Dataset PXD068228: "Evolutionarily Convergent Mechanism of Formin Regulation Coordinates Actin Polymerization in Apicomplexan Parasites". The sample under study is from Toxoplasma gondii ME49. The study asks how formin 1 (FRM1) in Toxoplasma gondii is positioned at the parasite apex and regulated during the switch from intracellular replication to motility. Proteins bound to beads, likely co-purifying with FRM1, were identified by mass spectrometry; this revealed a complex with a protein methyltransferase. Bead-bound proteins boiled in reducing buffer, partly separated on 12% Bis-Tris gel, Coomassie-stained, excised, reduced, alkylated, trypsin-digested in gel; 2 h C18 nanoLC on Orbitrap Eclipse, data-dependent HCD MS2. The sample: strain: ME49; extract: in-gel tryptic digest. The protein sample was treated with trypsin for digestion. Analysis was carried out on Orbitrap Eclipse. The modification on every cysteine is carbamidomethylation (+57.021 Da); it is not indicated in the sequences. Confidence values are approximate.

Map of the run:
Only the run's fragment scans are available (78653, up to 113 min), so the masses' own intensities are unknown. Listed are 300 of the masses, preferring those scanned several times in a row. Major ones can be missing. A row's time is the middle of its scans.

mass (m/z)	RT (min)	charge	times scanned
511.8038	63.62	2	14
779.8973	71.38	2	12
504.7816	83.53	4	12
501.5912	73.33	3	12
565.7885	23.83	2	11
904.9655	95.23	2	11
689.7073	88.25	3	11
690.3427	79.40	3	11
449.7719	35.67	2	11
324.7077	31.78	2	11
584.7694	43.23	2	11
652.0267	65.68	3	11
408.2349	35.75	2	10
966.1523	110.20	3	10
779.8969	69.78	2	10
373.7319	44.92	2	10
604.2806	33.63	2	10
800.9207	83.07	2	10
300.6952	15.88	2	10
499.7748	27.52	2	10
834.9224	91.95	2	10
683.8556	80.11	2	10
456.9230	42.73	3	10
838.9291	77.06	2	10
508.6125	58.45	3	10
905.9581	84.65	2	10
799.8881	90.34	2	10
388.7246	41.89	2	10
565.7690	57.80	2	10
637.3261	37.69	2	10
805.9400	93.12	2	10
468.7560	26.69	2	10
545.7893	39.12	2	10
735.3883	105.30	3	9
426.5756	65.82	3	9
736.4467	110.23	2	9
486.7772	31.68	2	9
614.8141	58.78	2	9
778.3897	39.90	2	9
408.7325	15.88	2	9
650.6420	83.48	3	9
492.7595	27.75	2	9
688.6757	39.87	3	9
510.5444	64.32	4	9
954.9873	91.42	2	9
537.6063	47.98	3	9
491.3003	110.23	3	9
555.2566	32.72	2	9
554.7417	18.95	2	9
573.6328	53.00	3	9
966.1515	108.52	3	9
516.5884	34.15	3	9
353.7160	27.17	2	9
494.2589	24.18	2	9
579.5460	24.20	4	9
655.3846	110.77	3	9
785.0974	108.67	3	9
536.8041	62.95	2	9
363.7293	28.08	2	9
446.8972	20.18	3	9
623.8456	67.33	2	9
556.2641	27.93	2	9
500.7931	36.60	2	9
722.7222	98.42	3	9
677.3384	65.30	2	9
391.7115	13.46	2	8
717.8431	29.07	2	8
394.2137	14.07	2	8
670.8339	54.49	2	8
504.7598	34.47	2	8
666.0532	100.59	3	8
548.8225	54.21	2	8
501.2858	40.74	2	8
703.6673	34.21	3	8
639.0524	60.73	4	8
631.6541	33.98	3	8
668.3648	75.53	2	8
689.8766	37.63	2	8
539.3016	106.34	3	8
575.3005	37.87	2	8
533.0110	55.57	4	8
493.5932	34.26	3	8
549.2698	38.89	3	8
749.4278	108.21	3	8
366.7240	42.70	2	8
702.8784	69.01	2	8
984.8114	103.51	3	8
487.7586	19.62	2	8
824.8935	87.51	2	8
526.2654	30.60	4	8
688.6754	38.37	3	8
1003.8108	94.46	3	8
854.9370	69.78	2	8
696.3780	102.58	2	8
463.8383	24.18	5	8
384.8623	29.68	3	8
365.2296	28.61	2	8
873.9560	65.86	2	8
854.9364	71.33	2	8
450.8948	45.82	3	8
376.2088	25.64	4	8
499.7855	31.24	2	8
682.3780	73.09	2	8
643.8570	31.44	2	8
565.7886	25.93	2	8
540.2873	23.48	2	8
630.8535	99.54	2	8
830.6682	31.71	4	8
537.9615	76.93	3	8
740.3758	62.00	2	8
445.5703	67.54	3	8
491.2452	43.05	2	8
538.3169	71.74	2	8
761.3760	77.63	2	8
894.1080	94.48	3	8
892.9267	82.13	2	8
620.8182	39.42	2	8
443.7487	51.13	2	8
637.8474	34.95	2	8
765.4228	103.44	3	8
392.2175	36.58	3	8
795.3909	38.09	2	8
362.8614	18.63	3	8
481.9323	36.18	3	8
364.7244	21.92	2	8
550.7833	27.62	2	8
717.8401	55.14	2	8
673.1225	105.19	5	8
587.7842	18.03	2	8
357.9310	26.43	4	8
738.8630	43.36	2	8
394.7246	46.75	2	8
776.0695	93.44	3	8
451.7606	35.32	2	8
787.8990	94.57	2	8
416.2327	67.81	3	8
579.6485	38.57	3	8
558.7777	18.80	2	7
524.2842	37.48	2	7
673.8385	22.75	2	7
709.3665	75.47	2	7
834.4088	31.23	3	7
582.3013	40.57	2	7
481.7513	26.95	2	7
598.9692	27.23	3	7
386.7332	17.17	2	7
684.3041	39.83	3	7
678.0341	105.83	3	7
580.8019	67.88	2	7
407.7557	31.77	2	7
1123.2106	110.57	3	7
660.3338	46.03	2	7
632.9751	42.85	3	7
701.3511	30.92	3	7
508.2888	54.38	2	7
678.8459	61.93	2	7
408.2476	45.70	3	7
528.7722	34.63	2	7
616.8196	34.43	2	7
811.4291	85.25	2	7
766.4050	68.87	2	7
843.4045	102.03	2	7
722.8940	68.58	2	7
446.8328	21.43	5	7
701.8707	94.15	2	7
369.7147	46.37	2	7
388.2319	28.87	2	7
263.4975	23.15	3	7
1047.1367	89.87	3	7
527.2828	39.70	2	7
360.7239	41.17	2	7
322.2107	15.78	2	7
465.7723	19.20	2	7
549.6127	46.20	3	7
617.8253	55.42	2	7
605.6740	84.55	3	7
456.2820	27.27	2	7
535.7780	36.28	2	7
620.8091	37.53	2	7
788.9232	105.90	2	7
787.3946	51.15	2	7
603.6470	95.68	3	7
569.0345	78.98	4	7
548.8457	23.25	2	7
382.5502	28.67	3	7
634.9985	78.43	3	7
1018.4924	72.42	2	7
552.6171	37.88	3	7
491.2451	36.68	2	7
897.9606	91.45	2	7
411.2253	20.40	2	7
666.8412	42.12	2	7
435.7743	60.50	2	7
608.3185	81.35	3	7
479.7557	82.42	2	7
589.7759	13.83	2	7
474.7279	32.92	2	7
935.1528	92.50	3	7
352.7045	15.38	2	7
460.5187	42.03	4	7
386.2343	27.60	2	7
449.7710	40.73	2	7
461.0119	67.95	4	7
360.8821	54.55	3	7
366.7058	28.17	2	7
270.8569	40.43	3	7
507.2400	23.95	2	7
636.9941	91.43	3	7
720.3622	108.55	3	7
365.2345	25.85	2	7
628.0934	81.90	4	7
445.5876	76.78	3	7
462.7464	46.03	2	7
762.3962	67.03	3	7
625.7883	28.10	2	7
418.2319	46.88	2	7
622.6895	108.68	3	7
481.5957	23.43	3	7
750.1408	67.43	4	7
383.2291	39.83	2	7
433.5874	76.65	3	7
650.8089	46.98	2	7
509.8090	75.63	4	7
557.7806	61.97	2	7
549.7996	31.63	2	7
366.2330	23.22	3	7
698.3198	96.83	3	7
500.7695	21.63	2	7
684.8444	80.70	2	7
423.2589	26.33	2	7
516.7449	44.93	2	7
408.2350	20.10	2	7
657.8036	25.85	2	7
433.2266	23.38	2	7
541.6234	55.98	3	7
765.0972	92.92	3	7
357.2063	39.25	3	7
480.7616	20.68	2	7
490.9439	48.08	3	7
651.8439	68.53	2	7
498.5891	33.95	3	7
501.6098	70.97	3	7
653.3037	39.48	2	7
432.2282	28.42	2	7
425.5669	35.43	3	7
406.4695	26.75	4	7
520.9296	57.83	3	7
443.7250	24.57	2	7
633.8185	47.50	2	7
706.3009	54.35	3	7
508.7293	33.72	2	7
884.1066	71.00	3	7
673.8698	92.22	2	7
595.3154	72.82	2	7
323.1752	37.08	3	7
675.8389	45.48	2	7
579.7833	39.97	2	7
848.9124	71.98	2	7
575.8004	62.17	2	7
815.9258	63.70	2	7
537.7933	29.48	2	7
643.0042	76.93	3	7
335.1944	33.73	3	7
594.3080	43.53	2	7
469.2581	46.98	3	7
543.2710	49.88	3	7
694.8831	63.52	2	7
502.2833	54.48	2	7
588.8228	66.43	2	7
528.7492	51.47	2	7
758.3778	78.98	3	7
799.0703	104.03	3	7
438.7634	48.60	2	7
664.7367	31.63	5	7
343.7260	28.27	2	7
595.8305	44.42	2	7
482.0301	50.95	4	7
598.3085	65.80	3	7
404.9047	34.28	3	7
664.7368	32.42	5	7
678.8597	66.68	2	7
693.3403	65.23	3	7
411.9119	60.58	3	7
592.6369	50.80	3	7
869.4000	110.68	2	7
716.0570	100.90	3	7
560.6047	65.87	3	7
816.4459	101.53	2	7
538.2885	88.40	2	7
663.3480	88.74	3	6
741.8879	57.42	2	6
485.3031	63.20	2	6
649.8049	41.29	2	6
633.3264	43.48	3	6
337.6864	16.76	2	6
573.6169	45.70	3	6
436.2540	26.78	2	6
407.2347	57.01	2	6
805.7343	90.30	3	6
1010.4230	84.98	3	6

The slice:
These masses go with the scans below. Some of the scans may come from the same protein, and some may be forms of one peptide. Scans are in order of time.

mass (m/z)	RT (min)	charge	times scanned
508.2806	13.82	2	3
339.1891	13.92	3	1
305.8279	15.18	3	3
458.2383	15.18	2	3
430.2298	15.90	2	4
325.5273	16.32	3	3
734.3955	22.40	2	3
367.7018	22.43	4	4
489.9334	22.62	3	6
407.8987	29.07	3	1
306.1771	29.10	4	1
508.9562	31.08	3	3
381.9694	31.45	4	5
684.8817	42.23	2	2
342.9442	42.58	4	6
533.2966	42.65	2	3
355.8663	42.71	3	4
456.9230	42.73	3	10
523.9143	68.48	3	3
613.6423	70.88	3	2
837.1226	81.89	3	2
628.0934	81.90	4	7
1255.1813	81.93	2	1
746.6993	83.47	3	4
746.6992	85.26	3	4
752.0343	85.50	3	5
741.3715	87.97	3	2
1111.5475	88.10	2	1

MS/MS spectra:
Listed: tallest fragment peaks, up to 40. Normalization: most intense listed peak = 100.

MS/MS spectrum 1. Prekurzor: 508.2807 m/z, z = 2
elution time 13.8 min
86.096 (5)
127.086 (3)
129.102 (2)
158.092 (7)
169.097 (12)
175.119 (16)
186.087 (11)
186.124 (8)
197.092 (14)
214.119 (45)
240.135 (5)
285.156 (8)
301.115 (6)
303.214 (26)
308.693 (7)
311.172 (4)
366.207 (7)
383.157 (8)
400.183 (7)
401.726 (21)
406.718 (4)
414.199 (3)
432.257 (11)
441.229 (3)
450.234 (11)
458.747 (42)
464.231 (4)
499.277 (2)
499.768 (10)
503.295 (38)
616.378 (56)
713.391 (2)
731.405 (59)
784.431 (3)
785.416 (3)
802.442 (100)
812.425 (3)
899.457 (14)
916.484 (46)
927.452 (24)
Interpreted peaks: y7+ = 802.442; y6+ = 731.405; y5+ = 616.378; y8+ = 916.484; b2+ = 214.119; y8++ = 458.747; y4+ = 503.295; y2+ = 303.214; y7++ = 401.726; y1+ = 175.119; y8-NH3+ = 899.457; b2-NH3+ = 197.092; y3+ = 432.257; y8-NH3++ = 450.234; int. NA = 186.087; parent-NH3++ = 499.768; a2+ = 186.124; b4-NH3+ = 383.157; b3+ = 285.156; y1-NH3+ = 158.092; y6++ = 366.207; y5++ = 308.693; b4+ = 400.183; int. NAD = 301.115; imm. L/I = 86.096; y7-H2O+ = 784.431; int. NADL = 414.199; y7-NH3+ = 785.416; parent-H2O++ = 499.277; y6-H2O+ = 713.391
Potential peptides:
* VNADLAEKR (0.99)
Protein: Alveolin domain containing intermediate filament IMC1 (ALV1, A0A125YFV7)

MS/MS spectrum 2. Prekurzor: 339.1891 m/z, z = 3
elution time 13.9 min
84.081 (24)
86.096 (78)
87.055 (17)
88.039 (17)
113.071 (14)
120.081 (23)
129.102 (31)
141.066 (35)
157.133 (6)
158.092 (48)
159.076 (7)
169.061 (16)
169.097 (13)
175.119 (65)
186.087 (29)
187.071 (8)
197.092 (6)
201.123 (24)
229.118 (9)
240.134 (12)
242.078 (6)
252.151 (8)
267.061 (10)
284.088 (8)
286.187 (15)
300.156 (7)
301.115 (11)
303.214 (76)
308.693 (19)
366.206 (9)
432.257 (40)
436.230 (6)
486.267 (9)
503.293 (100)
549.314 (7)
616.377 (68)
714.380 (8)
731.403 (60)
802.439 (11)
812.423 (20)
Same neutral mass as scan 1, at another charge and at about the same time. Recurring here: scan 1's y2+, y3+, y4+, y5+, y5++, y6+, y6++ and y7+.
Interpreted peaks: y4+ = 503.293; imm. L/I = 86.096; y2+ = 303.214; y5+ = 616.377; y1+ = 175.119; y6+ = 731.403; y1-NH3+ = 158.092; y3+ = 432.257; int. NA = 186.087; imm. K-NH3 = 84.081; int. DL-CO = 201.123; y5++ = 308.693; imm. N = 87.055; imm. D = 88.039; y2-NH3+ = 286.187; y7+ = 802.439; int. NAD = 301.115; y6++ = 366.206; int. DL = 229.118; y4-NH3+ = 486.267; int. AD = 187.071; y4++ = 252.151; y6-NH3+ = 714.380; int. ADL = 300.156; int. AD-CO = 159.076; b2-NH3+ = 197.092
Potential peptides:
* VNADLAEKR (0.99)
Protein: Alveolin domain containing intermediate filament IMC1 (ALV1, A0A125YFV7)

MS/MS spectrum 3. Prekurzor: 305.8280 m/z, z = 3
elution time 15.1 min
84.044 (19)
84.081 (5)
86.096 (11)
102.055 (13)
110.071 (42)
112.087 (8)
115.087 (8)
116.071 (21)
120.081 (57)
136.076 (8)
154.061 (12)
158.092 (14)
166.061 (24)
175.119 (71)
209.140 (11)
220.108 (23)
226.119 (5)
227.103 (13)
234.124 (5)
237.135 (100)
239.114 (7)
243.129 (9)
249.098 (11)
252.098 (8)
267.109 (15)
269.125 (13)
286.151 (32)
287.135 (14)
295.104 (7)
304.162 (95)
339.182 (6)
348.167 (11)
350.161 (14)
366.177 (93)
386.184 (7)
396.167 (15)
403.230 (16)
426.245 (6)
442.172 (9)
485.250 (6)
Interpreted peaks: b2+ = 237.135; y2+ = 304.162; b3+ = 366.177; y1+ = 175.119; imm. F = 120.081; imm. H = 110.071; y2-H2O+ = 286.151; imm. E-H2O = 84.044; y3+ = 403.230; int. HE = 267.109; y1-NH3+ = 158.092; y2-NH3+ = 287.135; imm. E = 102.055; a2+ = 209.140; int. HE-H2O = 249.098; b3-H2O+ = 348.167; imm. R-NH3 = 112.087; int. HE-CO = 239.114
Potential peptides:
* VHEFVER (0.99)
Protein: Alveolin domain containing intermediate filament IMC1 (ALV1, A0A125YFV7)

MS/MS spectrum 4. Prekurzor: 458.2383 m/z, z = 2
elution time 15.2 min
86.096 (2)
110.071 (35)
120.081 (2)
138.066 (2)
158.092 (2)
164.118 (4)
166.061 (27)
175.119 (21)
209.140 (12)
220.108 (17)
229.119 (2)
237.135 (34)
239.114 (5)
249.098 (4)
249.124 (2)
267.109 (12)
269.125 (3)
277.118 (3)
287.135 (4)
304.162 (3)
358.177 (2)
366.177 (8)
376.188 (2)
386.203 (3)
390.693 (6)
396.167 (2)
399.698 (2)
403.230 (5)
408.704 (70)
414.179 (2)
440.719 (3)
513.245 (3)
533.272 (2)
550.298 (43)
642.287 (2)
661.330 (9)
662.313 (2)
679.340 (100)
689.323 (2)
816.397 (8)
Same neutral mass as scan 3, at another charge and at about the same time. Shared peaks include scan 3's b2+, b3+, y1+, y2+ and y3+.
Interpreted peaks: y5+ = 679.340; y6++ = 408.704; y4+ = 550.298; imm. H = 110.071; b2+ = 237.135; y1+ = 175.119; a2+ = 209.140; int. HE = 267.109; y5-H2O+ = 661.330; y6+ = 816.397; b3+ = 366.177; int. HE-CO = 239.114; y3+ = 403.230; y2-NH3+ = 287.135; int. HE-H2O = 249.098; int. EF = 277.118; y3-NH3+ = 386.203; b4+ = 513.245; y2+ = 304.162; y5-NH3+ = 662.313; y1-NH3+ = 158.092; y6-H2O++ = 399.698; imm. F = 120.081; int. EFV-H2O = 358.177; int. HEF-H2O = 396.167; y4-NH3+ = 533.272; int. EFV = 376.188; int. EF-CO = 249.124; int. HEF = 414.179; int. VE = 229.119
Potential peptides:
* VHEFVER (0.99)
Protein: Alveolin domain containing intermediate filament IMC1 (ALV1, A0A125YFV7)

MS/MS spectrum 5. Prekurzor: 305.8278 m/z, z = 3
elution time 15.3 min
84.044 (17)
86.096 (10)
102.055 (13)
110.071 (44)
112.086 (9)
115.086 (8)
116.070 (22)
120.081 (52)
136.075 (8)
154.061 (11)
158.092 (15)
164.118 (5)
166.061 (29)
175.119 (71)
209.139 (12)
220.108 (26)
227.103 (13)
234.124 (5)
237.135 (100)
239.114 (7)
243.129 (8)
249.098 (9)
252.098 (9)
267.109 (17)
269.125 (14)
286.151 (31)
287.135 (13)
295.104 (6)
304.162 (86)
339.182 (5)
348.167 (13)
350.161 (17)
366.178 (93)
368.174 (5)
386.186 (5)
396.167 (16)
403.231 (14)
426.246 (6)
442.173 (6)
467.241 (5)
Same neutral mass as scan 4, at another charge and at about the same time. The peaks in common include that scan's b2+, b3+, y1+, y2+ and y3+.
Interpreted peaks: b2+ = 237.135; b3+ = 366.178; y2+ = 304.162; y1+ = 175.119; imm. F = 120.081; imm. H = 110.071; y2-H2O+ = 286.151; imm. E-H2O = 84.044; int. HE = 267.109; y1-NH3+ = 158.092; y3+ = 403.231; y2-NH3+ = 287.135; imm. E = 102.055; b3-H2O+ = 348.167; a2+ = 209.139; int. HE-H2O = 249.098; imm. R-NH3 = 112.086; int. HE-CO = 239.114
Potential peptides:
* VHEFVER (0.99)
Protein: Alveolin domain containing intermediate filament IMC1 (ALV1, A0A125YFV7)

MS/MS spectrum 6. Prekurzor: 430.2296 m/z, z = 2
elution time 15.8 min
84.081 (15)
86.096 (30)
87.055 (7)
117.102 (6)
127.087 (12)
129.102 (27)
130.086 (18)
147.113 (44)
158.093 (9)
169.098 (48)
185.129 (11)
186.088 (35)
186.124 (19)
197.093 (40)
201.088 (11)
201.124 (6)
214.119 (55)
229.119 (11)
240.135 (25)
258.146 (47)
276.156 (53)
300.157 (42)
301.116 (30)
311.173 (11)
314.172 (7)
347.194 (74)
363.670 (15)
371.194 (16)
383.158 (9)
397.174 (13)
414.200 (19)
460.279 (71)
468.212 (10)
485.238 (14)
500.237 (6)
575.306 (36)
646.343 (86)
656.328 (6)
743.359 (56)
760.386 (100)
Relative to scan 2, the neutral mass is about 156.10 Da lighter. Moved by the same mass: that scan's y2+ to 147.113 (y1+ here), y3+ to 276.156 (y2+ here), y4+ to 347.194 (y3+ here), y5+ to 460.279 (y4+ here), y6+ to 575.306 (y5+ here).
Interpreted peaks: y7+ = 760.386; y6+ = 646.343; y3+ = 347.194; y4+ = 460.279; y7-NH3+ = 743.359; b2+ = 214.119; y2+ = 276.156; y2-H2O+ = 258.146; y1+ = 147.113; int. ADL = 300.157; b2-NH3+ = 197.093; y5+ = 575.306; int. NA = 186.088; imm. L/I = 86.096; int. NAD = 301.116; y1-H2O+ = 129.102; a2+ = 186.124; int. NADL = 414.200; y1-NH3+ = 130.086; int. ADLA = 371.194; imm. K-NH3 = 84.081; int. AE = 201.088; int. LA = 185.129; int. DL = 229.119; int. NA-CO = 158.093; b4-NH3+ = 383.158; imm. N = 87.055; int. LAE = 314.172; int. DL-CO = 201.124
Potential peptides:
* VNADLAEK (0.99)
Protein: Alveolin domain containing intermediate filament IMC1 (ALV1, A0A125YFV7)

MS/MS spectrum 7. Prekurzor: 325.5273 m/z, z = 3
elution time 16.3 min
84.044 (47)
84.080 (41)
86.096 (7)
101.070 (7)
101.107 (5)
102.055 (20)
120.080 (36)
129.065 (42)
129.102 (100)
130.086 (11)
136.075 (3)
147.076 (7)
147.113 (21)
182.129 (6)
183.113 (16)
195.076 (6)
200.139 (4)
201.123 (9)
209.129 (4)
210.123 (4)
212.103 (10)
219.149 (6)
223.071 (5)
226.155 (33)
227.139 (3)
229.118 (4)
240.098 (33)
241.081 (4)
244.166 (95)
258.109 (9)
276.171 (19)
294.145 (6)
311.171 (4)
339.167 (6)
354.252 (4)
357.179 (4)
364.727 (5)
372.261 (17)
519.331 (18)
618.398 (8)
Interpreted peaks: y1-H2O+ = 129.102; y2+ = 244.166; imm. E-H2O = 84.044; imm. K-NH3 = 84.080; imm. F = 120.080; y2-H2O+ = 226.155; y1+ = 147.113; imm. E = 102.055; y4+ = 519.331; y3+ = 372.261; y1-NH3+ = 130.086; a2+ = 201.123; y5+ = 618.398; imm. Q = 101.070; b3-H2O+ = 339.167; imm. K = 101.107; b3+ = 357.179; y3-H2O+ = 354.252; b2+ = 229.118; y2-NH3+ = 227.139
Potential peptides:
* VEQVFKPK (0.99)
Protein: Alveolin domain containing intermediate filament IMC1 (ALV1, A0A125YFV7)

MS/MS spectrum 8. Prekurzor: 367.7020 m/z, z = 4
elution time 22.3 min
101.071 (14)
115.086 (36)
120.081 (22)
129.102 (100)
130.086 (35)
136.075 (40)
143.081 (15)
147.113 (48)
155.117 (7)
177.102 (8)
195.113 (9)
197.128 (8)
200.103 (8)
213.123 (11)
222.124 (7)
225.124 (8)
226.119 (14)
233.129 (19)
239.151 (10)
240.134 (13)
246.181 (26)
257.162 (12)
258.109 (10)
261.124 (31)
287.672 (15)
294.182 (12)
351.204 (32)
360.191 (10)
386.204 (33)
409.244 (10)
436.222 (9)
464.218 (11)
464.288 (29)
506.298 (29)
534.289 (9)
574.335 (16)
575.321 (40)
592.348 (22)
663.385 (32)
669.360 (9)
Interpreted peaks: y1-H2O+ = 129.102; y1+ = 147.113; imm. Y = 136.075; y1-NH3+ = 130.086; b3+ = 386.204; y4+ = 506.298; y2+ = 246.181; b2-H2O++ = 120.081; imm. Q = 101.071; b2-NH3+ = 240.134; b2+ = 257.162; int. GDKY = 464.218; b2-H2O+ = 239.151; y3+ = 409.244; int. PYV = 360.191; y5+ = 669.360
Potential peptides:
* KQELGDKYPYVK (0.99)
Protein: Alveolin domain containing intermediate filament IMC1 (ALV1, A0A125YFV7)

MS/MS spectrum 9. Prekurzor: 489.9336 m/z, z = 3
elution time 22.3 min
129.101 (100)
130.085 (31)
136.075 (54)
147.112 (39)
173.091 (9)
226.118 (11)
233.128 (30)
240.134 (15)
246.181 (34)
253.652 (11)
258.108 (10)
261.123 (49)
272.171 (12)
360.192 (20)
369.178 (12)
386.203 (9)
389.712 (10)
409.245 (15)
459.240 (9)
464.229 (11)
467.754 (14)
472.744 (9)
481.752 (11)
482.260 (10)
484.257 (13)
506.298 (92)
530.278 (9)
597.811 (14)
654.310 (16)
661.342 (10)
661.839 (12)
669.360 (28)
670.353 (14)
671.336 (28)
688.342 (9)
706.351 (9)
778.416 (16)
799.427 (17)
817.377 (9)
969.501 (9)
The same neutral mass as scan 8, in a different charge state and at about the same time. The peaks in common include scan 8's b3+, y1+, y2+, y3+, y4+ and y5+.
Interpreted peaks: y1-H2O+ = 129.101; y4+ = 506.298; imm. Y = 136.075; int. YP = 261.123; y1+ = 147.112; y2+ = 246.181; y1-NH3+ = 130.085; int. YP-CO = 233.128; y5+ = 669.360; b6+ = 671.336; int. PYV = 360.192; b7+ = 799.427; b6-NH3+ = 654.310; b2-NH3+ = 240.134; y3+ = 409.245; y11++ = 670.353; y10-NH3++ = 597.811; parent-NH3+++ = 484.257; y11-NH3++ = 661.839; b3-NH3+ = 369.178; y4++ = 253.652; b8++ = 481.752; b4-NH3+ = 482.260; int. QE = 258.108; b11++ = 661.342; b3+ = 386.203; y8+ = 969.501; b8-H2O++ = 472.744; b9++ = 530.278
Potential peptides:
* KQELGDKYPYVK (0.99)
Protein: Alveolin domain containing intermediate filament IMC1 (ALV1, A0A125YFV7)

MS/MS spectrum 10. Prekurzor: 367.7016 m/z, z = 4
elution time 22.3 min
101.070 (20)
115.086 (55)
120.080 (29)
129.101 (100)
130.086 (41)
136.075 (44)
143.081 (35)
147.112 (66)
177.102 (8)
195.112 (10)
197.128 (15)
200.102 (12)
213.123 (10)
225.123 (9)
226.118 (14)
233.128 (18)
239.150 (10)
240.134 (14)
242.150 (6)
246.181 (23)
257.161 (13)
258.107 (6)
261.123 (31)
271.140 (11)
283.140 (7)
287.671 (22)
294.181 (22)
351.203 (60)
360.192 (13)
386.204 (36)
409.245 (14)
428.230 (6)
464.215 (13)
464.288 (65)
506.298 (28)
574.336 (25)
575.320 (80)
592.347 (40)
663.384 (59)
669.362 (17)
Same precursor as scan 8 and at about the same time. Recurring here: that scan's b2+, b3+, y1+, y2+, y3+, y4+ and y5+.
Interpreted peaks: y1-H2O+ = 129.101; y1+ = 147.112; imm. Y = 136.075; y1-NH3+ = 130.086; b3+ = 386.204; b2-H2O++ = 120.080; y4+ = 506.298; y2+ = 246.181; imm. Q = 101.070; y5+ = 669.362; y3+ = 409.245; b2-NH3+ = 240.134; int. GDKY = 464.215; b2+ = 257.161; int. PYV = 360.192; b2-H2O+ = 239.150
Potential peptides:
* KQELGDKYPYVK (0.99)
Protein: Alveolin domain containing intermediate filament IMC1 (ALV1, A0A125YFV7)

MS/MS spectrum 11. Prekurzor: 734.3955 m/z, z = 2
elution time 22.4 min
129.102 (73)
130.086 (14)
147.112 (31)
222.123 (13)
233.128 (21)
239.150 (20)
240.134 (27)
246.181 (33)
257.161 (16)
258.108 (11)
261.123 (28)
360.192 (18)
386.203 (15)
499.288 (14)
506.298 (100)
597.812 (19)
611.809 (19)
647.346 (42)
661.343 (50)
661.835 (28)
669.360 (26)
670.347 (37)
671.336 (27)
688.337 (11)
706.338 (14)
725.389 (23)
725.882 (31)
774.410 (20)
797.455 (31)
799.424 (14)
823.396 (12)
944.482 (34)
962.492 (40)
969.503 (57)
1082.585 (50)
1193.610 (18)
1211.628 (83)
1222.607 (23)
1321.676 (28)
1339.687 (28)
Same neutral mass as scan 10, in a different charge state and at about the same time. The peaks in common include scan 10's b2+, b3+, y1+, y2+, y4+ and y5+.
Interpreted peaks: y4+ = 506.298; y10+ = 1211.628; y1-H2O+ = 129.102; y8+ = 969.503; b11++ = 661.343; y9+ = 1082.585; b8+ = 962.492; y11++ = 670.347; b8-H2O+ = 944.482; y2+ = 246.181; y6+ = 797.455; y1+ = 147.112; parent-NH3++ = 725.882; int. YP = 261.123; y11-NH3++ = 661.835; y11+ = 1339.687; b11+ = 1321.676; b6+ = 671.336; b2-NH3+ = 240.134; y5+ = 669.360; parent-H2O++ = 725.389; b10+ = 1222.607; int. YP-CO = 233.128; b2-H2O+ = 239.150; b10++ = 611.809; int. PYV = 360.192; y10-H2O+ = 1193.610; b2+ = 257.161; b3+ = 386.203; y1-NH3+ = 130.086; b7+ = 799.424; b4+ = 499.288; int. QE = 258.108
Potential peptides:
* KQELGDKYPYVK (0.99)
Protein: Alveolin domain containing intermediate filament IMC1 (ALV1, A0A125YFV7)

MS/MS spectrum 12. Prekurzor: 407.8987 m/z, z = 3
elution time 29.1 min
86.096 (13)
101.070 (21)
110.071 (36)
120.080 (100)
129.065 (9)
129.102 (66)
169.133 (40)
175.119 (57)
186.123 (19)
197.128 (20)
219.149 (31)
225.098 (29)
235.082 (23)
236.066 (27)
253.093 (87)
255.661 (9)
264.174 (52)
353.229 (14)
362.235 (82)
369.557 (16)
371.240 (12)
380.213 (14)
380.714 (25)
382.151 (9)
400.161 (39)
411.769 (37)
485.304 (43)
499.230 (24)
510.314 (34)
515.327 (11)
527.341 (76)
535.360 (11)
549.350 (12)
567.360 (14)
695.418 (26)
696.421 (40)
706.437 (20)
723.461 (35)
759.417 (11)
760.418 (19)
Interpreted peaks: imm. F = 120.080; b2+ = 253.093; y6++ = 362.235; y4+ = 527.341; y1+ = 175.119; y4++ = 264.174; y8++ = 485.304; int. VP-CO = 169.133; b3+ = 400.161; y7++ = 411.769; imm. H = 110.071; y6+ = 723.461; y4-NH3+ = 510.314; a2+ = 225.098; b4+ = 499.230; b2-H2O+ = 235.082; int. VP = 197.128; y6-NH3+ = 706.437; y9+++ = 369.557; int. PVR = 353.229; int. PVPVR = 549.350; b3-H2O+ = 382.151; y4-NH3++ = 255.661
Potential peptides:
* DHFVPVPVRR (0.99)
Protein: Alveolin domain containing intermediate filament IMC1 (ALV1, A0A125YFV7)

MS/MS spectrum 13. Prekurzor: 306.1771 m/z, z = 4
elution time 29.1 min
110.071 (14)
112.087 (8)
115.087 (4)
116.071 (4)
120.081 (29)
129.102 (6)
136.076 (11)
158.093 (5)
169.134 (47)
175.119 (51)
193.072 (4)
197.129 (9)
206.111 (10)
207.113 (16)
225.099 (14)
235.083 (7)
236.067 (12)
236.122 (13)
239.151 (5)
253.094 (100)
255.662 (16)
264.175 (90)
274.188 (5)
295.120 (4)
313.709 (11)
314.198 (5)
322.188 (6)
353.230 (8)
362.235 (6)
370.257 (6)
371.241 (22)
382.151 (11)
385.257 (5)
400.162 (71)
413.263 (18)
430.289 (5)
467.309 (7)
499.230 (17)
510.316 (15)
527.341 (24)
The same neutral mass as scan 12, in a different charge state and at about the same time. Shared peaks include scan 12's b2+, b3+, b4+, y1+, y4+, y4++ and y6++.
Interpreted peaks: b2+ = 253.094; y4++ = 264.175; b3+ = 400.162; y1+ = 175.119; int. VP-CO = 169.134; imm. F = 120.081; y4+ = 527.341; y3-NH3+ = 413.263; b4+ = 499.230; y4-NH3++ = 255.662; y4-NH3+ = 510.316; a2+ = 225.099; imm. H = 110.071; b3-H2O+ = 382.151; y5++ = 313.709; int. VP = 197.129; imm. R-NH3 = 112.087; int. PVR = 353.230; b2-H2O+ = 235.083; y6++ = 362.235; y2-NH3+ = 314.198; y1-NH3+ = 158.093; y3+ = 430.289
Potential peptides:
* DHFVPVPVRR (0.99)
Protein: Alveolin domain containing intermediate filament IMC1 (ALV1, A0A125YFV7)

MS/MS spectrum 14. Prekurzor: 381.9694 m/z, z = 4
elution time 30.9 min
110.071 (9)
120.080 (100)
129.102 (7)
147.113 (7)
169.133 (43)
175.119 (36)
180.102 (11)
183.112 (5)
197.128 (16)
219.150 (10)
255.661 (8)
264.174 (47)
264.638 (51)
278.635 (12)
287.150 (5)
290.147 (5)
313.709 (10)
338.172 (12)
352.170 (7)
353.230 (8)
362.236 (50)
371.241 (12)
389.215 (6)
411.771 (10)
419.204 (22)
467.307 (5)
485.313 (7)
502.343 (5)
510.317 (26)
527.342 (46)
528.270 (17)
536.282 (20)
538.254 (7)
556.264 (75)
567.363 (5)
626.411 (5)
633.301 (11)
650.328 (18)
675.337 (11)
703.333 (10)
Compared with scan 13, the neutral mass is about 303.17 Da heavier. The peaks in common include scan 13's y1+, y4+, y4++, y5++ and y6++. Shifted by that mass: that scan's b2+ to 556.264 (b4+ here), b3+ to 703.333 (b5+ here).
Interpreted peaks: imm. F = 120.080; b4+ = 556.264; y6++ = 362.236; y4++ = 264.174; y4+ = 527.342; int. VP-CO = 169.133; y1+ = 175.119; y4-NH3+ = 510.317; b3+ = 419.204; a4+ = 528.270; int. VP = 197.128; b4++ = 278.635; a5+ = 675.337; y7++ = 411.771; b5+ = 703.333; y5++ = 313.709; imm. H = 110.071; int. PVR = 353.230; y4-NH3++ = 255.661; b4-H2O+ = 538.254; b5++ = 352.170; b2-NH3+ = 287.150; y5+ = 626.411
Potential peptides:
* FRDHFVPVPVRR (0.99)
Protein: Alveolin domain containing intermediate filament IMC1 (ALV1, A0A125YFV7)

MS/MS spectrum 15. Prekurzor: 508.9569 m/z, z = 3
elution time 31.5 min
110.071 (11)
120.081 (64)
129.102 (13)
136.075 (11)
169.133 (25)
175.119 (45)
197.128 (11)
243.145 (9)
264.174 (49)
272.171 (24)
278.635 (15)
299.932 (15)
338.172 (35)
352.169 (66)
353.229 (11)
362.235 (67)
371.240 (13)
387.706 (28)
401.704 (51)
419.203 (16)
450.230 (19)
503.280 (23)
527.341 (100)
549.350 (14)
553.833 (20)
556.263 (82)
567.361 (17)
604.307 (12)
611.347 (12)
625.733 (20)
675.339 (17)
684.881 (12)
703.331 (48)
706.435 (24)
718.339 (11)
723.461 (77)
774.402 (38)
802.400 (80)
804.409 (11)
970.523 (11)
The same neutral mass as scan 14, in a different charge state. The peaks in common include that scan's b4+, b4++, b5+, b5++, y1+, y4+, y4++ and y6++.
Interpreted peaks: y4+ = 527.341; b4+ = 556.263; b6+ = 802.400; y6+ = 723.461; y6++ = 362.235; b5++ = 352.169; imm. F = 120.081; b6++ = 401.704; y4++ = 264.174; b5+ = 703.331; y1+ = 175.119; a6+ = 774.402; int. VP-CO = 169.133; y6-NH3+ = 706.435; parent-NH3+++ = 503.280; y9++ = 553.833; b7++ = 450.230; a5+ = 675.339; b3+ = 419.203; b4++ = 278.635; int. PVPVR = 549.350; y10++ = 611.347; imm. H = 110.071; int. PVR = 353.229; int. VP = 197.128
Potential peptides:
* FRDHFVPVPVRR (0.99)
Protein: Alveolin domain containing intermediate filament IMC1 (ALV1, A0A125YFV7)

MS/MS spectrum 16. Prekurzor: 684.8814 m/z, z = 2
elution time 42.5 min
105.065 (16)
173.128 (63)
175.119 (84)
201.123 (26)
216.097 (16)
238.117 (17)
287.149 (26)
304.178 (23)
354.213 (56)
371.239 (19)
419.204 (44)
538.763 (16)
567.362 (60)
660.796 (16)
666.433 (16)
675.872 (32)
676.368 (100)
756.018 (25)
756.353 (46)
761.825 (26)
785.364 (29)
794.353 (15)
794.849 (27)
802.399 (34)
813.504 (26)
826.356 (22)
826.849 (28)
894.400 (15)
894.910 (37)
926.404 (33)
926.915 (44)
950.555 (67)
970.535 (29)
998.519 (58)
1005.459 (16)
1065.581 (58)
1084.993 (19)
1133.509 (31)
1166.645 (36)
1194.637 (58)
Relative to scan 14, this peptide measures about 156.10 Da lighter. Shared peaks include that scan's b3+ and y1+. Moved by the same mass: scan 14's y4+ to 371.239 (y3+ here).
Interpreted peaks: parent-NH3++ = 676.368; y1+ = 175.119; y8+ = 950.555; y5+ = 567.362; b10+ = 1194.637; y9+ = 1065.581; b8+ = 998.519; y3-NH3+ = 354.213; b3+ = 419.204; a10+ = 1166.645; b6+ = 802.399; parent-H2O++ = 675.872; b6-NH3+ = 785.364; b2-NH3+ = 287.149; y7+ = 813.504; b2+ = 304.178; y3+ = 371.239; y6+ = 666.433
Potential peptides:
* FRDHFVPVPVR (0.99)
Protein: Alveolin domain containing intermediate filament IMC1 (ALV1, A0A125YFV7)

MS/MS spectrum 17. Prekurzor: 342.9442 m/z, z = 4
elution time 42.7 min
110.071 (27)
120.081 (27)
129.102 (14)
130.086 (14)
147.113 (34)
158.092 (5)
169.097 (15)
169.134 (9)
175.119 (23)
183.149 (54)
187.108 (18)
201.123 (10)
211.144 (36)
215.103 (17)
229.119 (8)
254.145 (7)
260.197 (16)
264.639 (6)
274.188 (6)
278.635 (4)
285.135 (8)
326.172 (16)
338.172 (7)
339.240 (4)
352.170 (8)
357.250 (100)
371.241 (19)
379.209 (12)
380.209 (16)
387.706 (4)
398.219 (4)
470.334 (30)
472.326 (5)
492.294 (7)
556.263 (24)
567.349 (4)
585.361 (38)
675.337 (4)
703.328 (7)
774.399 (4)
Compared with scan 14, the neutral mass is about 156.10 Da lighter. The peaks in common include that scan's b4+, b4++, b5+, b5++ and y1+. Shifted by that mass: that scan's y4+ to 371.241 (y3+ here).
Interpreted peaks: imm. H = 110.071; imm. F = 120.081; b4+ = 556.263; y1+ = 175.119; y3+ = 371.241; b5++ = 352.170; b5+ = 703.328; y2+ = 274.188; y1-NH3+ = 158.092; a5+ = 675.337; b4++ = 278.635
Potential peptides:
* FRDHFVPVPVR (0.99)
Protein: Alveolin domain containing intermediate filament IMC1 (ALV1, A0A125YFV7)

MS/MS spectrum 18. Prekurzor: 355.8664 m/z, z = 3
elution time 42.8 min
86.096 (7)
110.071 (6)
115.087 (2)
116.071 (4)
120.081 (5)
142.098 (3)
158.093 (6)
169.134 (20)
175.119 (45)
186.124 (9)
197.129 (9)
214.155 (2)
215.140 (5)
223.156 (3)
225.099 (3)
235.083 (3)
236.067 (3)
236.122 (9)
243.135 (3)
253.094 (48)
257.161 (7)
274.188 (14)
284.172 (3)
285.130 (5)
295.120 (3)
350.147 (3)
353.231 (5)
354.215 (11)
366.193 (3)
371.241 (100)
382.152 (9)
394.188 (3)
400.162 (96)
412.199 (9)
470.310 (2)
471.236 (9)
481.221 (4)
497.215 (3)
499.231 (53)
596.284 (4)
Compared with scan 12, the neutral mass is about 156.10 Da lighter. The peaks in common include that scan's b2+, b3+, b4+ and y1+. Shifted by that mass, divided by the ion's charge: scan 12's y4+ to 371.241 (y3+ here), y4++ to 186.124 (y3++ here).
Interpreted peaks: y3+ = 371.241; b3+ = 400.162; b4+ = 499.231; b2+ = 253.094; y1+ = 175.119; int. VP-CO = 169.134; y2+ = 274.188; y3-NH3+ = 354.215; y3++ = 186.124; int. VP = 197.129; a4+ = 471.236; b3-H2O+ = 382.152; y2-NH3+ = 257.161; y1-NH3+ = 158.093; imm. H = 110.071; y3-H2O+ = 353.231; imm. F = 120.081; b5+ = 596.284; b4-H2O+ = 481.221; a2+ = 225.099; b2-H2O+ = 235.083; y4+ = 470.310
Potential peptides:
* DHFVPVPVR (0.99)
Protein: Alveolin domain containing intermediate filament IMC1 (ALV1, A0A125YFV7)

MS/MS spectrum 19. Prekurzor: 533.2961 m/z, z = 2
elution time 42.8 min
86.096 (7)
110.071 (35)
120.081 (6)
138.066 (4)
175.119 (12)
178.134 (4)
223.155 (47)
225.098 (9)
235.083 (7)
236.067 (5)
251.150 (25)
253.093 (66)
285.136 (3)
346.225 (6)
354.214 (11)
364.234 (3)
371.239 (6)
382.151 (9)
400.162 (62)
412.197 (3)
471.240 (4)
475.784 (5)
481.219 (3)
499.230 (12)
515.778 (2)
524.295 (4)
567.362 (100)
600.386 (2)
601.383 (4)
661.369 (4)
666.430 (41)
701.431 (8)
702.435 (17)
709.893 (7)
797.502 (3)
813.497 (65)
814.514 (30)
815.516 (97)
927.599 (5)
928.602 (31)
Same neutral mass as scan 18, at another charge and at about the same time. Recurring here: that scan's b2+, b3+, b4+, y1+ and y3+.
Interpreted peaks: y5+ = 567.362; b2+ = 253.093; y7+ = 813.497; b3+ = 400.162; y6+ = 666.430; imm. H = 110.071; y1+ = 175.119; b4+ = 499.230; y3-NH3+ = 354.214; b3-H2O+ = 382.151; a2+ = 225.098; b2-H2O+ = 235.083; imm. F = 120.081; y3+ = 371.239; y8++ = 475.784; parent-H2O++ = 524.295; b4-H2O+ = 481.219; int. HF = 285.136
Potential peptides:
* DHFVPVPVR (0.99)
Protein: Alveolin domain containing intermediate filament IMC1 (ALV1, A0A125YFV7)
Likely co-fragmented peptide: HLLTAQLIR/2 at m/z 532.83, with b2+ = 251.150; b3+ = 364.234; y5+ = 600.386; y6+ = 701.431; y7+ = 814.514; y8+ = 927.599

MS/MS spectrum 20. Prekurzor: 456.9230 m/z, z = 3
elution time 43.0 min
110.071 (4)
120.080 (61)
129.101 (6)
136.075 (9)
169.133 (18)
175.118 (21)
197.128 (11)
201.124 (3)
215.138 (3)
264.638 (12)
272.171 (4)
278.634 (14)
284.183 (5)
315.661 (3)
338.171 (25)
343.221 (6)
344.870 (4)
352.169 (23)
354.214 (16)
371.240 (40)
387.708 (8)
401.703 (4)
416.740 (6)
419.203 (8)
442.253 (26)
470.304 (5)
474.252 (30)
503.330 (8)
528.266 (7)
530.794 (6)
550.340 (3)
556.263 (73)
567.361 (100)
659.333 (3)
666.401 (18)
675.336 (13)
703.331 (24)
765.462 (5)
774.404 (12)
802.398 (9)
Same neutral mass as scan 17, in a different charge state and at about the same time. The peaks in common include scan 17's b4+, b4++, b5+, b5++, y1+ and y3+.
Interpreted peaks: y5+ = 567.361; b4+ = 556.263; imm. F = 120.080; y3+ = 371.240; b5+ = 703.331; b5++ = 352.169; y1+ = 175.118; int. VP-CO = 169.133; y3-NH3+ = 354.214; b4++ = 278.634; a5+ = 675.336; a6+ = 774.404; int. VP = 197.128; b6+ = 802.398; b3+ = 419.203; a4+ = 528.266; y5++ = 284.183; y4+ = 470.304; imm. H = 110.071; b6++ = 401.703
Potential peptides:
* FRDHFVPVPVR (0.99)
Protein: Alveolin domain containing intermediate filament IMC1 (ALV1, A0A125YFV7)

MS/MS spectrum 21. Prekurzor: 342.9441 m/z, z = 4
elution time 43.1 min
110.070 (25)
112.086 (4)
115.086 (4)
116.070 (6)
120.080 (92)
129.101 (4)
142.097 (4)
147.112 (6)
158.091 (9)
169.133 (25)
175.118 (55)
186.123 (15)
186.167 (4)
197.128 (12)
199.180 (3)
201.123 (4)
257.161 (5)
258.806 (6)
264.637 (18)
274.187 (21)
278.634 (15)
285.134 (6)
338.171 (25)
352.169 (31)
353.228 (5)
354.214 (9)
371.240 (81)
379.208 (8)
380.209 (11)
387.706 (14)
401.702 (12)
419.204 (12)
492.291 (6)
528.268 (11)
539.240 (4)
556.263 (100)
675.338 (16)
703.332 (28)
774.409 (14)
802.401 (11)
The same neutral mass as scan 20, at another charge and at about the same time. Shared peaks include scan 20's b4+, b4++, b5+, b5++, b6+, b6++, y1+ and y3+.
Interpreted peaks: b4+ = 556.263; imm. F = 120.080; y3+ = 371.240; y1+ = 175.118; b5++ = 352.169; b5+ = 703.332; int. VP-CO = 169.133; imm. H = 110.070; y2+ = 274.187; a5+ = 675.338; b4++ = 278.634; y3++ = 186.123; a6+ = 774.409; b6++ = 401.702; b3+ = 419.204; int. VP = 197.128; b6+ = 802.401; a4+ = 528.268; y3-NH3+ = 354.214; y1-NH3+ = 158.091; int. HF = 285.134; y2-NH3+ = 257.161; y3-H2O+ = 353.228; imm. R-NH3 = 112.086; b4-NH3+ = 539.240
Potential peptides:
* FRDHFVPVPVR (0.99)
Protein: Alveolin domain containing intermediate filament IMC1 (ALV1, A0A125YFV7)

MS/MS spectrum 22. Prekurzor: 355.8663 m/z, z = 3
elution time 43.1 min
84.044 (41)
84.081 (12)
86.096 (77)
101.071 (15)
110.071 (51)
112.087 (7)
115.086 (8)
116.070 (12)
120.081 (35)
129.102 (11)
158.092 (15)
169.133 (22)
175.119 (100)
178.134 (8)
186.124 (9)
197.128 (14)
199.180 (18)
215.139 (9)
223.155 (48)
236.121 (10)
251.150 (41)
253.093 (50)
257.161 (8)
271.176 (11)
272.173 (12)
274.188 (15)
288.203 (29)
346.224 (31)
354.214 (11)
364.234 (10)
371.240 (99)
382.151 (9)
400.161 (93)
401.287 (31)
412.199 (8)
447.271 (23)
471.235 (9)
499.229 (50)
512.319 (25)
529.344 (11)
Same precursor as scan 18 and at about the same time. Shared peaks include scan 18's b2+, b3+, b4+, y1+, y2+, y3+ and y3++.
Interpreted peaks: y1+ = 175.119; y3+ = 371.240; b3+ = 400.161; imm. H = 110.071; b2+ = 253.093; b4+ = 499.229; imm. F = 120.081; int. VP-CO = 169.133; y2+ = 274.188; y1-NH3+ = 158.092; int. VP = 197.128; y3-NH3+ = 354.214; y3++ = 186.124; b3-H2O+ = 382.151; a4+ = 471.235; y2-NH3+ = 257.161; imm. R-NH3 = 112.087
Potential peptides:
* DHFVPVPVR (0.99)
Protein: Alveolin domain containing intermediate filament IMC1 (ALV1, A0A125YFV7)

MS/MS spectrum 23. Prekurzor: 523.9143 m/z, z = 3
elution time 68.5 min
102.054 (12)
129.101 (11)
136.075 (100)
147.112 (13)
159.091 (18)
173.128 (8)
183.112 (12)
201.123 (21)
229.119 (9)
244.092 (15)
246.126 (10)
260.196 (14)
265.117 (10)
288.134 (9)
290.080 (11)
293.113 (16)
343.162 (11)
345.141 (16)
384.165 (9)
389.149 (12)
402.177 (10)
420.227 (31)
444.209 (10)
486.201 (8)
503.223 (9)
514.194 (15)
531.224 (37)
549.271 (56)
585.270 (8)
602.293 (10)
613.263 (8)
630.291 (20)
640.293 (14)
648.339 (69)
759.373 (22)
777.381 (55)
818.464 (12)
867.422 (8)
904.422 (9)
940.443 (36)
Interpreted peaks: imm. Y = 136.075; y5+ = 648.339; y4+ = 549.271; y6+ = 777.381; b4+ = 531.224; y7+ = 940.443; y3+ = 420.227; y6-H2O+ = 759.373; int. EV-CO = 201.123; b5+ = 630.291; imm. W = 159.091; int. YE = 293.113; int. TNE = 345.141; int. NE = 244.092; b4-NH3+ = 514.194; y2+ = 260.196; y1+ = 147.112; int. VEC = 389.149; imm. E = 102.054; y1-H2O+ = 129.101; int. NEV = 343.162; int. EC = 290.080; int. TNEV = 444.209; a5+ = 602.293; b3+ = 402.177; int. YE-CO = 265.117; b3-H2O+ = 384.165; b2+ = 288.134; a4+ = 503.223; int. EV = 229.119; b5-NH3+ = 613.263
Potential peptides:
* WTNEVYEVECIK (0.99)
Protein: Alveolin domain containing intermediate filament IMC1 (ALV1, A0A125YFV7)

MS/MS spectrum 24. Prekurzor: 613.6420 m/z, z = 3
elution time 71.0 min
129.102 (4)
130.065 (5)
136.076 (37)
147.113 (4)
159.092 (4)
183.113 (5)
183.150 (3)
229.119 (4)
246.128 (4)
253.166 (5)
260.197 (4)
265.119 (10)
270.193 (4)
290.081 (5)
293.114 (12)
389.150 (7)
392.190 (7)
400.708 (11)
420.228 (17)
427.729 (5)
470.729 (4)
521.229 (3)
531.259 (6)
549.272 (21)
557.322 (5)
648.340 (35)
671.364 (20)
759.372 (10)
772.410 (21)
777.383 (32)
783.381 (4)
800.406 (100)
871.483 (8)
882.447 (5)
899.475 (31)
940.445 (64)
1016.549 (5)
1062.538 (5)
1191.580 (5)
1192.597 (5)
Relative to scan 23, this peptide measures about 269.18 Da heavier. Shared peaks include scan 23's y1+, y2+, y3+, y4+, y5+, y6+ and y7+. Moved by the same mass: scan 23's b2+ to 557.322 (b4+ here), b3+ to 671.364 (b5+ here), b4+ to 800.406 (b6+ here), b5+ to 899.475 (b7+ here).
Interpreted peaks: b6+ = 800.406; y7+ = 940.445; imm. Y = 136.076; y5+ = 648.340; y6+ = 777.383; b7+ = 899.475; y4+ = 549.272; a6+ = 772.410; b5+ = 671.364; y3+ = 420.228; int. YE = 293.114; b6++ = 400.708; int. YE-CO = 265.119; y6-H2O+ = 759.372; a7+ = 871.483; int. VEC = 389.150; b6-NH3++ = 392.190; y4-H2O+ = 531.259; int. EC = 290.081; b8+ = 1062.538; b4+ = 557.322; b2-NH3+ = 253.166; b9+ = 1191.580; b7-NH3+ = 882.447; imm. W = 159.092; y2+ = 260.197; y1+ = 147.113; y1-H2O+ = 129.102; y7++ = 470.729; int. EV = 229.119; b2+ = 270.193; b6-NH3+ = 783.381; int. EVYE = 521.229
Potential peptides:
* IRWTNEVYEVECIK (0.99)
Protein: Alveolin domain containing intermediate filament IMC1 (ALV1, A0A125YFV7)

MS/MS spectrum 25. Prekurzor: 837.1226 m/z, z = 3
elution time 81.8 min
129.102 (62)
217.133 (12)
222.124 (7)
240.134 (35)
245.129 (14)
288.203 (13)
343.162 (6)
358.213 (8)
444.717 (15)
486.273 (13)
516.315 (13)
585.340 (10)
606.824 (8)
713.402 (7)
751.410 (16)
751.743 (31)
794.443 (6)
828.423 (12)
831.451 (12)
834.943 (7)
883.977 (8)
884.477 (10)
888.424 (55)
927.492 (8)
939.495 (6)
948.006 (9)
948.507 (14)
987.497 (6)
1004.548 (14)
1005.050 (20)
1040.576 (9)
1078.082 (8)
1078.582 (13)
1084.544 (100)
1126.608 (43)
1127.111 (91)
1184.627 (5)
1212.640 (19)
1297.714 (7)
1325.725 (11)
Interpreted peaks: y9+ = 1084.544; y19++ isotope = 1127.111; y7+ = 888.424; y19++ = 1126.608; b2-H2O+ = 240.134; y19+++ isotope = 751.743; y17++ isotope = 1005.050; y10+ = 1212.640; y19+++ = 751.410; y7++ = 444.717; y16++ isotope = 948.507; int. PF = 245.129; y17++ = 1004.548; y4+ = 516.315; y18++ isotope = 1078.582; y2+ = 288.203; int. PFLQ = 486.273; int. PF-CO = 217.133; parent-NH3+++ = 831.451; y11+ = 1325.725; y15++ isotope = 884.477; int. PFLQV = 585.340; y16++ = 948.006; int. PFL = 358.213; y10++ = 606.824; y18++ = 1078.082; y15++ = 883.977; b11+ = 1297.714; b12++ = 713.402; y8+ = 987.497; y16-NH3++ = 939.495; int. VQD = 343.162; b10+ = 1184.627
Potential peptides:
* EKPFLQVQDVIKPVPCDVEIR (0.99)
Protein: Alveolin domain containing intermediate filament IMC1 (ALV1, A0A125YFV7)

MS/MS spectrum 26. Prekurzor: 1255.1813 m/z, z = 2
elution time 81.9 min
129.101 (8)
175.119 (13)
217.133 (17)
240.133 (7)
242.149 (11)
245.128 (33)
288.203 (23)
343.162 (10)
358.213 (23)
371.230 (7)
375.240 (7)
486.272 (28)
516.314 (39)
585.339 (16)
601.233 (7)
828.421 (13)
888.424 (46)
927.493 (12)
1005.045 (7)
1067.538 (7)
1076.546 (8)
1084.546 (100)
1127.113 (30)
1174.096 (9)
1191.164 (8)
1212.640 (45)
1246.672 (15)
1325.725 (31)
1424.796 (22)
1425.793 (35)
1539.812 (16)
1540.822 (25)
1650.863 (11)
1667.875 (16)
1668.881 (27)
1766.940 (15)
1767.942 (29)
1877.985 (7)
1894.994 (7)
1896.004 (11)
The same neutral mass as scan 25, at another charge and at about the same time. Shared peaks include scan 25's y2+, y4+, y7+, y9+, y10+ and y11+.
Interpreted peaks: y9+ = 1084.546; y7+ = 888.424; y10+ = 1212.640; y4+ = 516.314; b12+ = 1425.793; int. PF = 245.128; y11+ = 1325.725; y15+ isotope = 1767.942; int. PFLQ = 486.272; y14+ isotope = 1668.881; y13+ isotope = 1540.822; y2+ = 288.203; int. PFL = 358.213; y12+ = 1424.796; int. PF-CO = 217.133; int. PFLQV = 585.339; y14+ = 1667.875; y13+ = 1539.812; parent-NH3++ = 1246.672; y15+ = 1766.940; y1+ = 175.119; y14-NH3+ = 1650.863; y16+ isotope = 1896.004; int. LQ = 242.149; int. VQD = 343.162; y16+ = 1894.994; b2-H2O+ = 240.133; b9-H2O+ = 1067.538; y16-NH3+ = 1877.985
Potential peptides:
* EKPFLQVQDVIKPVPCDVEIR (0.99)
Protein: Alveolin domain containing intermediate filament IMC1 (ALV1, A0A125YFV7)

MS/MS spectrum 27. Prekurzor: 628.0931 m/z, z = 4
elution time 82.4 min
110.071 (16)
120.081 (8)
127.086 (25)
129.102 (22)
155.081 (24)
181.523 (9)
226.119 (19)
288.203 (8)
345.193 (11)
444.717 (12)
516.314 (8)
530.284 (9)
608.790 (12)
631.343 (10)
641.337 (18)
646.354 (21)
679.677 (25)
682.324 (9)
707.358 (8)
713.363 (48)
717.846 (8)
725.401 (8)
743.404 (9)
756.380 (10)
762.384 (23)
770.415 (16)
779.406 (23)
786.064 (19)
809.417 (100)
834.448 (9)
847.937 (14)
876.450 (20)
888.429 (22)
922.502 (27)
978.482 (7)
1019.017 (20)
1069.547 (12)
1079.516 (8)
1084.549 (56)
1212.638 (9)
The same neutral mass as scan 25, in a different charge state. Shared peaks include scan 25's y2+, y4+, y7+, y7++, y9+ and y10+.
Interpreted peaks: y9+ = 1084.549; y7+ = 888.429; y13++ = 770.415; y7++ = 444.717; y5+ = 631.343; y10+ = 1212.638; b6+ = 743.404; y14++ = 834.448; y4+ = 516.314; imm. F = 120.081; b6-H2O+ = 725.401; y2+ = 288.203
Potential peptides:
* EKPFLQVQDVIKPVPCDVEIR (0.90)
Protein: Alveolin domain containing intermediate filament IMC1 (ALV1, A0A125YFV7)

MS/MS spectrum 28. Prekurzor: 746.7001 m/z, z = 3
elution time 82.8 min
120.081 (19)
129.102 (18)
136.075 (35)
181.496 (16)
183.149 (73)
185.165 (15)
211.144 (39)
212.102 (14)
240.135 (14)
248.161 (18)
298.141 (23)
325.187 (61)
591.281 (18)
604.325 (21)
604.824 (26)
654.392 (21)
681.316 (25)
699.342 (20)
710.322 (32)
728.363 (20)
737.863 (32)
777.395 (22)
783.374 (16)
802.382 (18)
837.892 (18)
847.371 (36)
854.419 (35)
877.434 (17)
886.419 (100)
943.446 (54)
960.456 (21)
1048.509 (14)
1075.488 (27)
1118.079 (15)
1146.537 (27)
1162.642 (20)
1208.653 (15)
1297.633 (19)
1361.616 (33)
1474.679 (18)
Interpreted peaks: y15++ = 886.419; int. PI-CO = 183.149; int. PIN = 325.187; y16++ = 943.446; int. PI = 211.144; y6+ = 847.371; y15-CH4SO++ = 854.419; y11+ = 1361.616; y5+ = 710.322; y12++ = 737.863; y8+ = 1075.488; y9+ = 1146.537; y11++ = 681.316; int. PAE = 298.141; y7+ = 960.456; y18+++ = 699.342; y14++ = 837.892; y12+ = 1474.679; y13++ = 802.382; y6-CH4SO+ = 783.374; y18++ = 1048.509; b3+ = 240.135; int. NP = 212.102
Potential peptides:
* AAPINPAELSQADIHAMWM(+15.99)R (0.50)
* AAPINPAELSQADIHAM(+15.99)WMR (0.45)
Protein: Alveolin domain containing intermediate filament IMC1 (ALV1, A0A125YFV7)

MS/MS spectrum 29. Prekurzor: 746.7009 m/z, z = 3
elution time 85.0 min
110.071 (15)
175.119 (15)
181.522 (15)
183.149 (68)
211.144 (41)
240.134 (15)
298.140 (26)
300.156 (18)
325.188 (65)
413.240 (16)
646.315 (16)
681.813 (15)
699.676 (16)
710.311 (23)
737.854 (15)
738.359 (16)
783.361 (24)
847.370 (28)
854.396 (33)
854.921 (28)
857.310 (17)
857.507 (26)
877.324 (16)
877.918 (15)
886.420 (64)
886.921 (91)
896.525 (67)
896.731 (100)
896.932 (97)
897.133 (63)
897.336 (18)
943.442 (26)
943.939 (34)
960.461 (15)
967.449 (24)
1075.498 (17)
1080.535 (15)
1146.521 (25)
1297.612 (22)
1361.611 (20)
Interpreted peaks: y15++ isotope = 886.921; int. PIN = 325.188; y15++ = 886.420; y16++ isotope = 943.939; y6+ = 847.370; int. PAE = 298.140; y16++ = 943.442; y9+ = 1146.521; y5+ = 710.311; y11-CH4SO+ = 1297.612; y11+ = 1361.611; int. ADI = 300.156; y8+ = 1075.498; y12++ isotope = 738.359; y5-CH4SO+ = 646.315; b3+ = 240.134; imm. H = 110.071; y7+ = 960.461; y12++ = 737.854; y1+ = 175.119
Potential peptides:
* AAPINPAELSQADIHAM(+15.99)WMR (0.60)
* AAPINPAELSQADIHAMWM(+15.99)R (0.40)
Protein: Alveolin domain containing intermediate filament IMC1 (ALV1, A0A125YFV7)

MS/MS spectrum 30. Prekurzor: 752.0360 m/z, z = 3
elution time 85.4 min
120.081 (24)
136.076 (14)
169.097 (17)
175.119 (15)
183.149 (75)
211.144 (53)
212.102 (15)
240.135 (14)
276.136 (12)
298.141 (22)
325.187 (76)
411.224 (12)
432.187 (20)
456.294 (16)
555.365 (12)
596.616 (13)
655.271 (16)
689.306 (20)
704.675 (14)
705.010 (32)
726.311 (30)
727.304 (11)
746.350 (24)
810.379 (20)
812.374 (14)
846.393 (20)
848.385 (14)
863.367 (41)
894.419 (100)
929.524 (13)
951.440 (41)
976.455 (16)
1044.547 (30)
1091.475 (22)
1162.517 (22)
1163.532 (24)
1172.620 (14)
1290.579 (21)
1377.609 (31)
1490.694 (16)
Interpreted peaks: y15++ = 894.419; int. PIN = 325.187; int. PI-CO = 183.149; int. PI = 211.144; y16++ = 951.440; y6+ = 863.367; y18+++ isotope = 705.010; y11+ = 1377.609; y5+ = 726.311; parent-NH3+++ = 746.350; y8+ = 1091.475; int. PAE = 298.141; y9+ = 1162.517; y10+ = 1290.579; y13++ = 810.379; y11++ = 689.306; y6++ = 432.187; int. AP = 169.097; y7+ = 976.455; y12+ = 1490.694; y4+ = 655.271; y1+ = 175.119; int. NP = 212.102; b3+ = 240.135; y18+++ = 704.675; int. PAEL = 411.224
Potential peptides:
* AAPINPAELSQADIHAM(+15.99)WM(+15.99)R (0.90)
Protein: Alveolin domain containing intermediate filament IMC1 (ALV1, A0A125YFV7)

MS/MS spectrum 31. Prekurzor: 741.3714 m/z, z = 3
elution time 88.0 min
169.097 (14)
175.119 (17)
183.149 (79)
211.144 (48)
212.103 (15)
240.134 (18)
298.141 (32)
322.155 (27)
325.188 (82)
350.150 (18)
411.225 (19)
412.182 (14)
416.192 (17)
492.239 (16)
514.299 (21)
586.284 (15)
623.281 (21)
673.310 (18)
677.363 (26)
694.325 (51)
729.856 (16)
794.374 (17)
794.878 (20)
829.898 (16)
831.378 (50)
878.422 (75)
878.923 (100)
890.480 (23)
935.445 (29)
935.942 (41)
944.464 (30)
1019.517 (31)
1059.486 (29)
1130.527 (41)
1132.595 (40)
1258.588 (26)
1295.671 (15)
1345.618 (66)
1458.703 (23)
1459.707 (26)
Relative to scan 30, the neutral mass is about 31.99 Da lighter. The peaks in common include scan 30's b3+ and y1+. Moved by the same mass, divided by the ion's charge: scan 30's y4+ to 623.281, y5+ to 694.325, y6+ to 831.378, y6++ to 416.192, y7+ to 944.464.
Interpreted peaks: y15++ isotope = 878.923; int. PIN = 325.188; int. PI-CO = 183.149; y15++ = 878.422; y11+ = 1345.618; y5+ = 694.325; y6+ = 831.378; int. PI = 211.144; y9+ = 1130.527; y16++ isotope = 935.942; int. PAE = 298.141; y7+ = 944.464; y16++ = 935.445; y8+ = 1059.486; y12+ isotope = 1459.707; y10+ = 1258.588; y12+ = 1458.703; y4+ = 623.281; y13++ isotope = 794.878; int. PAEL = 411.225; b3+ = 240.134; y11++ = 673.310; y6++ = 416.192; y13++ = 794.374; y1+ = 175.119; y12++ = 729.856; y3+ = 492.239; y14++ = 829.898; int. NP = 212.103; int. AP = 169.097; int. NPAE = 412.182
Potential peptides:
* AAPINPAELSQADIHAMWMR (0.90)
Protein: Alveolin domain containing intermediate filament IMC1 (ALV1, A0A125YFV7)

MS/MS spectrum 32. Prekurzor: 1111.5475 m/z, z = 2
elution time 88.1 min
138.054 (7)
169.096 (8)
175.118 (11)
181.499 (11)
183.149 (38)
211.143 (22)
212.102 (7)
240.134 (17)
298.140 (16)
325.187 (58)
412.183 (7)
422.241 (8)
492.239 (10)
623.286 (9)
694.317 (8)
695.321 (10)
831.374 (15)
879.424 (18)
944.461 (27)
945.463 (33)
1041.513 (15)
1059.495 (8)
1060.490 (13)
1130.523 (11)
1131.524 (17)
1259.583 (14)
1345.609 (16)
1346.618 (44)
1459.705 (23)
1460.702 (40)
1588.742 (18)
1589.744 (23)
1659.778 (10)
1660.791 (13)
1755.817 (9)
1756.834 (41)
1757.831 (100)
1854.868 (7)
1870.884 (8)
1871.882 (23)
The same neutral mass as scan 31, in a different charge state and at about the same time. Shared peaks include that scan's y3+, y4+, y5+, y6+, y7+, y8+, y9+ and y11+.
Interpreted peaks: y7+ = 944.461; b3+ = 240.134; y11+ = 1345.609; y6+ = 831.374; y1+ = 175.118; y9+ = 1130.523; y3+ = 492.239; y15+ = 1755.817; y4+ = 623.286; y5+ = 694.317; y8+ = 1059.495
Potential peptides:
* AAPINPAELSQADIHAMWMR (0.99)
Protein: Alveolin domain containing intermediate filament IMC1 (ALV1, A0A125YFV7)

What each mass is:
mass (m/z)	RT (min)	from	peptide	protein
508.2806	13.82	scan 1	VNADLAEKR	ALV1
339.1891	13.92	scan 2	VNADLAEKR	ALV1
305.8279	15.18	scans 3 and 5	VHEFVER	ALV1
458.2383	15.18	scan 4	VHEFVER	ALV1
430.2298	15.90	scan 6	VNADLAEK	ALV1
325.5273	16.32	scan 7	VEQVFKPK	ALV1
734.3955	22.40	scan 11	KQELGDKYPYVK	ALV1
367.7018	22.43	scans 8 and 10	KQELGDKYPYVK	ALV1
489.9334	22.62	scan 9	KQELGDKYPYVK	ALV1
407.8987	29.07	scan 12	DHFVPVPVRR	ALV1
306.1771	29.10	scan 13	DHFVPVPVRR	ALV1
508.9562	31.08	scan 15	FRDHFVPVPVRR	ALV1
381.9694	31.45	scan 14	FRDHFVPVPVRR	ALV1
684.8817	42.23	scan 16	FRDHFVPVPVR	ALV1
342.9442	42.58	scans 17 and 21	FRDHFVPVPVR	ALV1
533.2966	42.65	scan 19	DHFVPVPVR	ALV1
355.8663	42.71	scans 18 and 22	DHFVPVPVR	ALV1
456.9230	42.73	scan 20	FRDHFVPVPVR	ALV1
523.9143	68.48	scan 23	WTNEVYEVECIK	ALV1
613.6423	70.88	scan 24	IRWTNEVYEVECIK	ALV1
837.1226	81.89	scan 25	EKPFLQVQDVIKPVPCDVEIR	ALV1
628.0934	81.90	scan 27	EKPFLQVQDVIKPVPCDVEIR	ALV1
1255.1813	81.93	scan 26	EKPFLQVQDVIKPVPCDVEIR	ALV1
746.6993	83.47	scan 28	AAPINPAELSQADIHAMWM(+15.99)R (site uncertain)	ALV1
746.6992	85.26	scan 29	AAPINPAELSQADIHAM(+15.99)WMR (site uncertain)	ALV1
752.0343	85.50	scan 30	AAPINPAELSQADIHAM(+15.99)WM(+15.99)R	ALV1
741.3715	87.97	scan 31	AAPINPAELSQADIHAMWMR	ALV1
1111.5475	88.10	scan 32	AAPINPAELSQADIHAMWMR	ALV1

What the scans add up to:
- Scans 1, 2, 3, 4, 5, 6, 7, 8, 9, 10, 11, 12, 13, 14, 15, 16, 17, 18, 19, 20, 21, 22, 23, 24, 25, 26, 27, 28, 29, 30, 31 and 32: 13 peptides of Alveolin domain containing intermediate filament IMC1 (ALV1, A0A125YFV7). These scans cover residues 316-323, 361-372 and 378-460 of its 609 residues.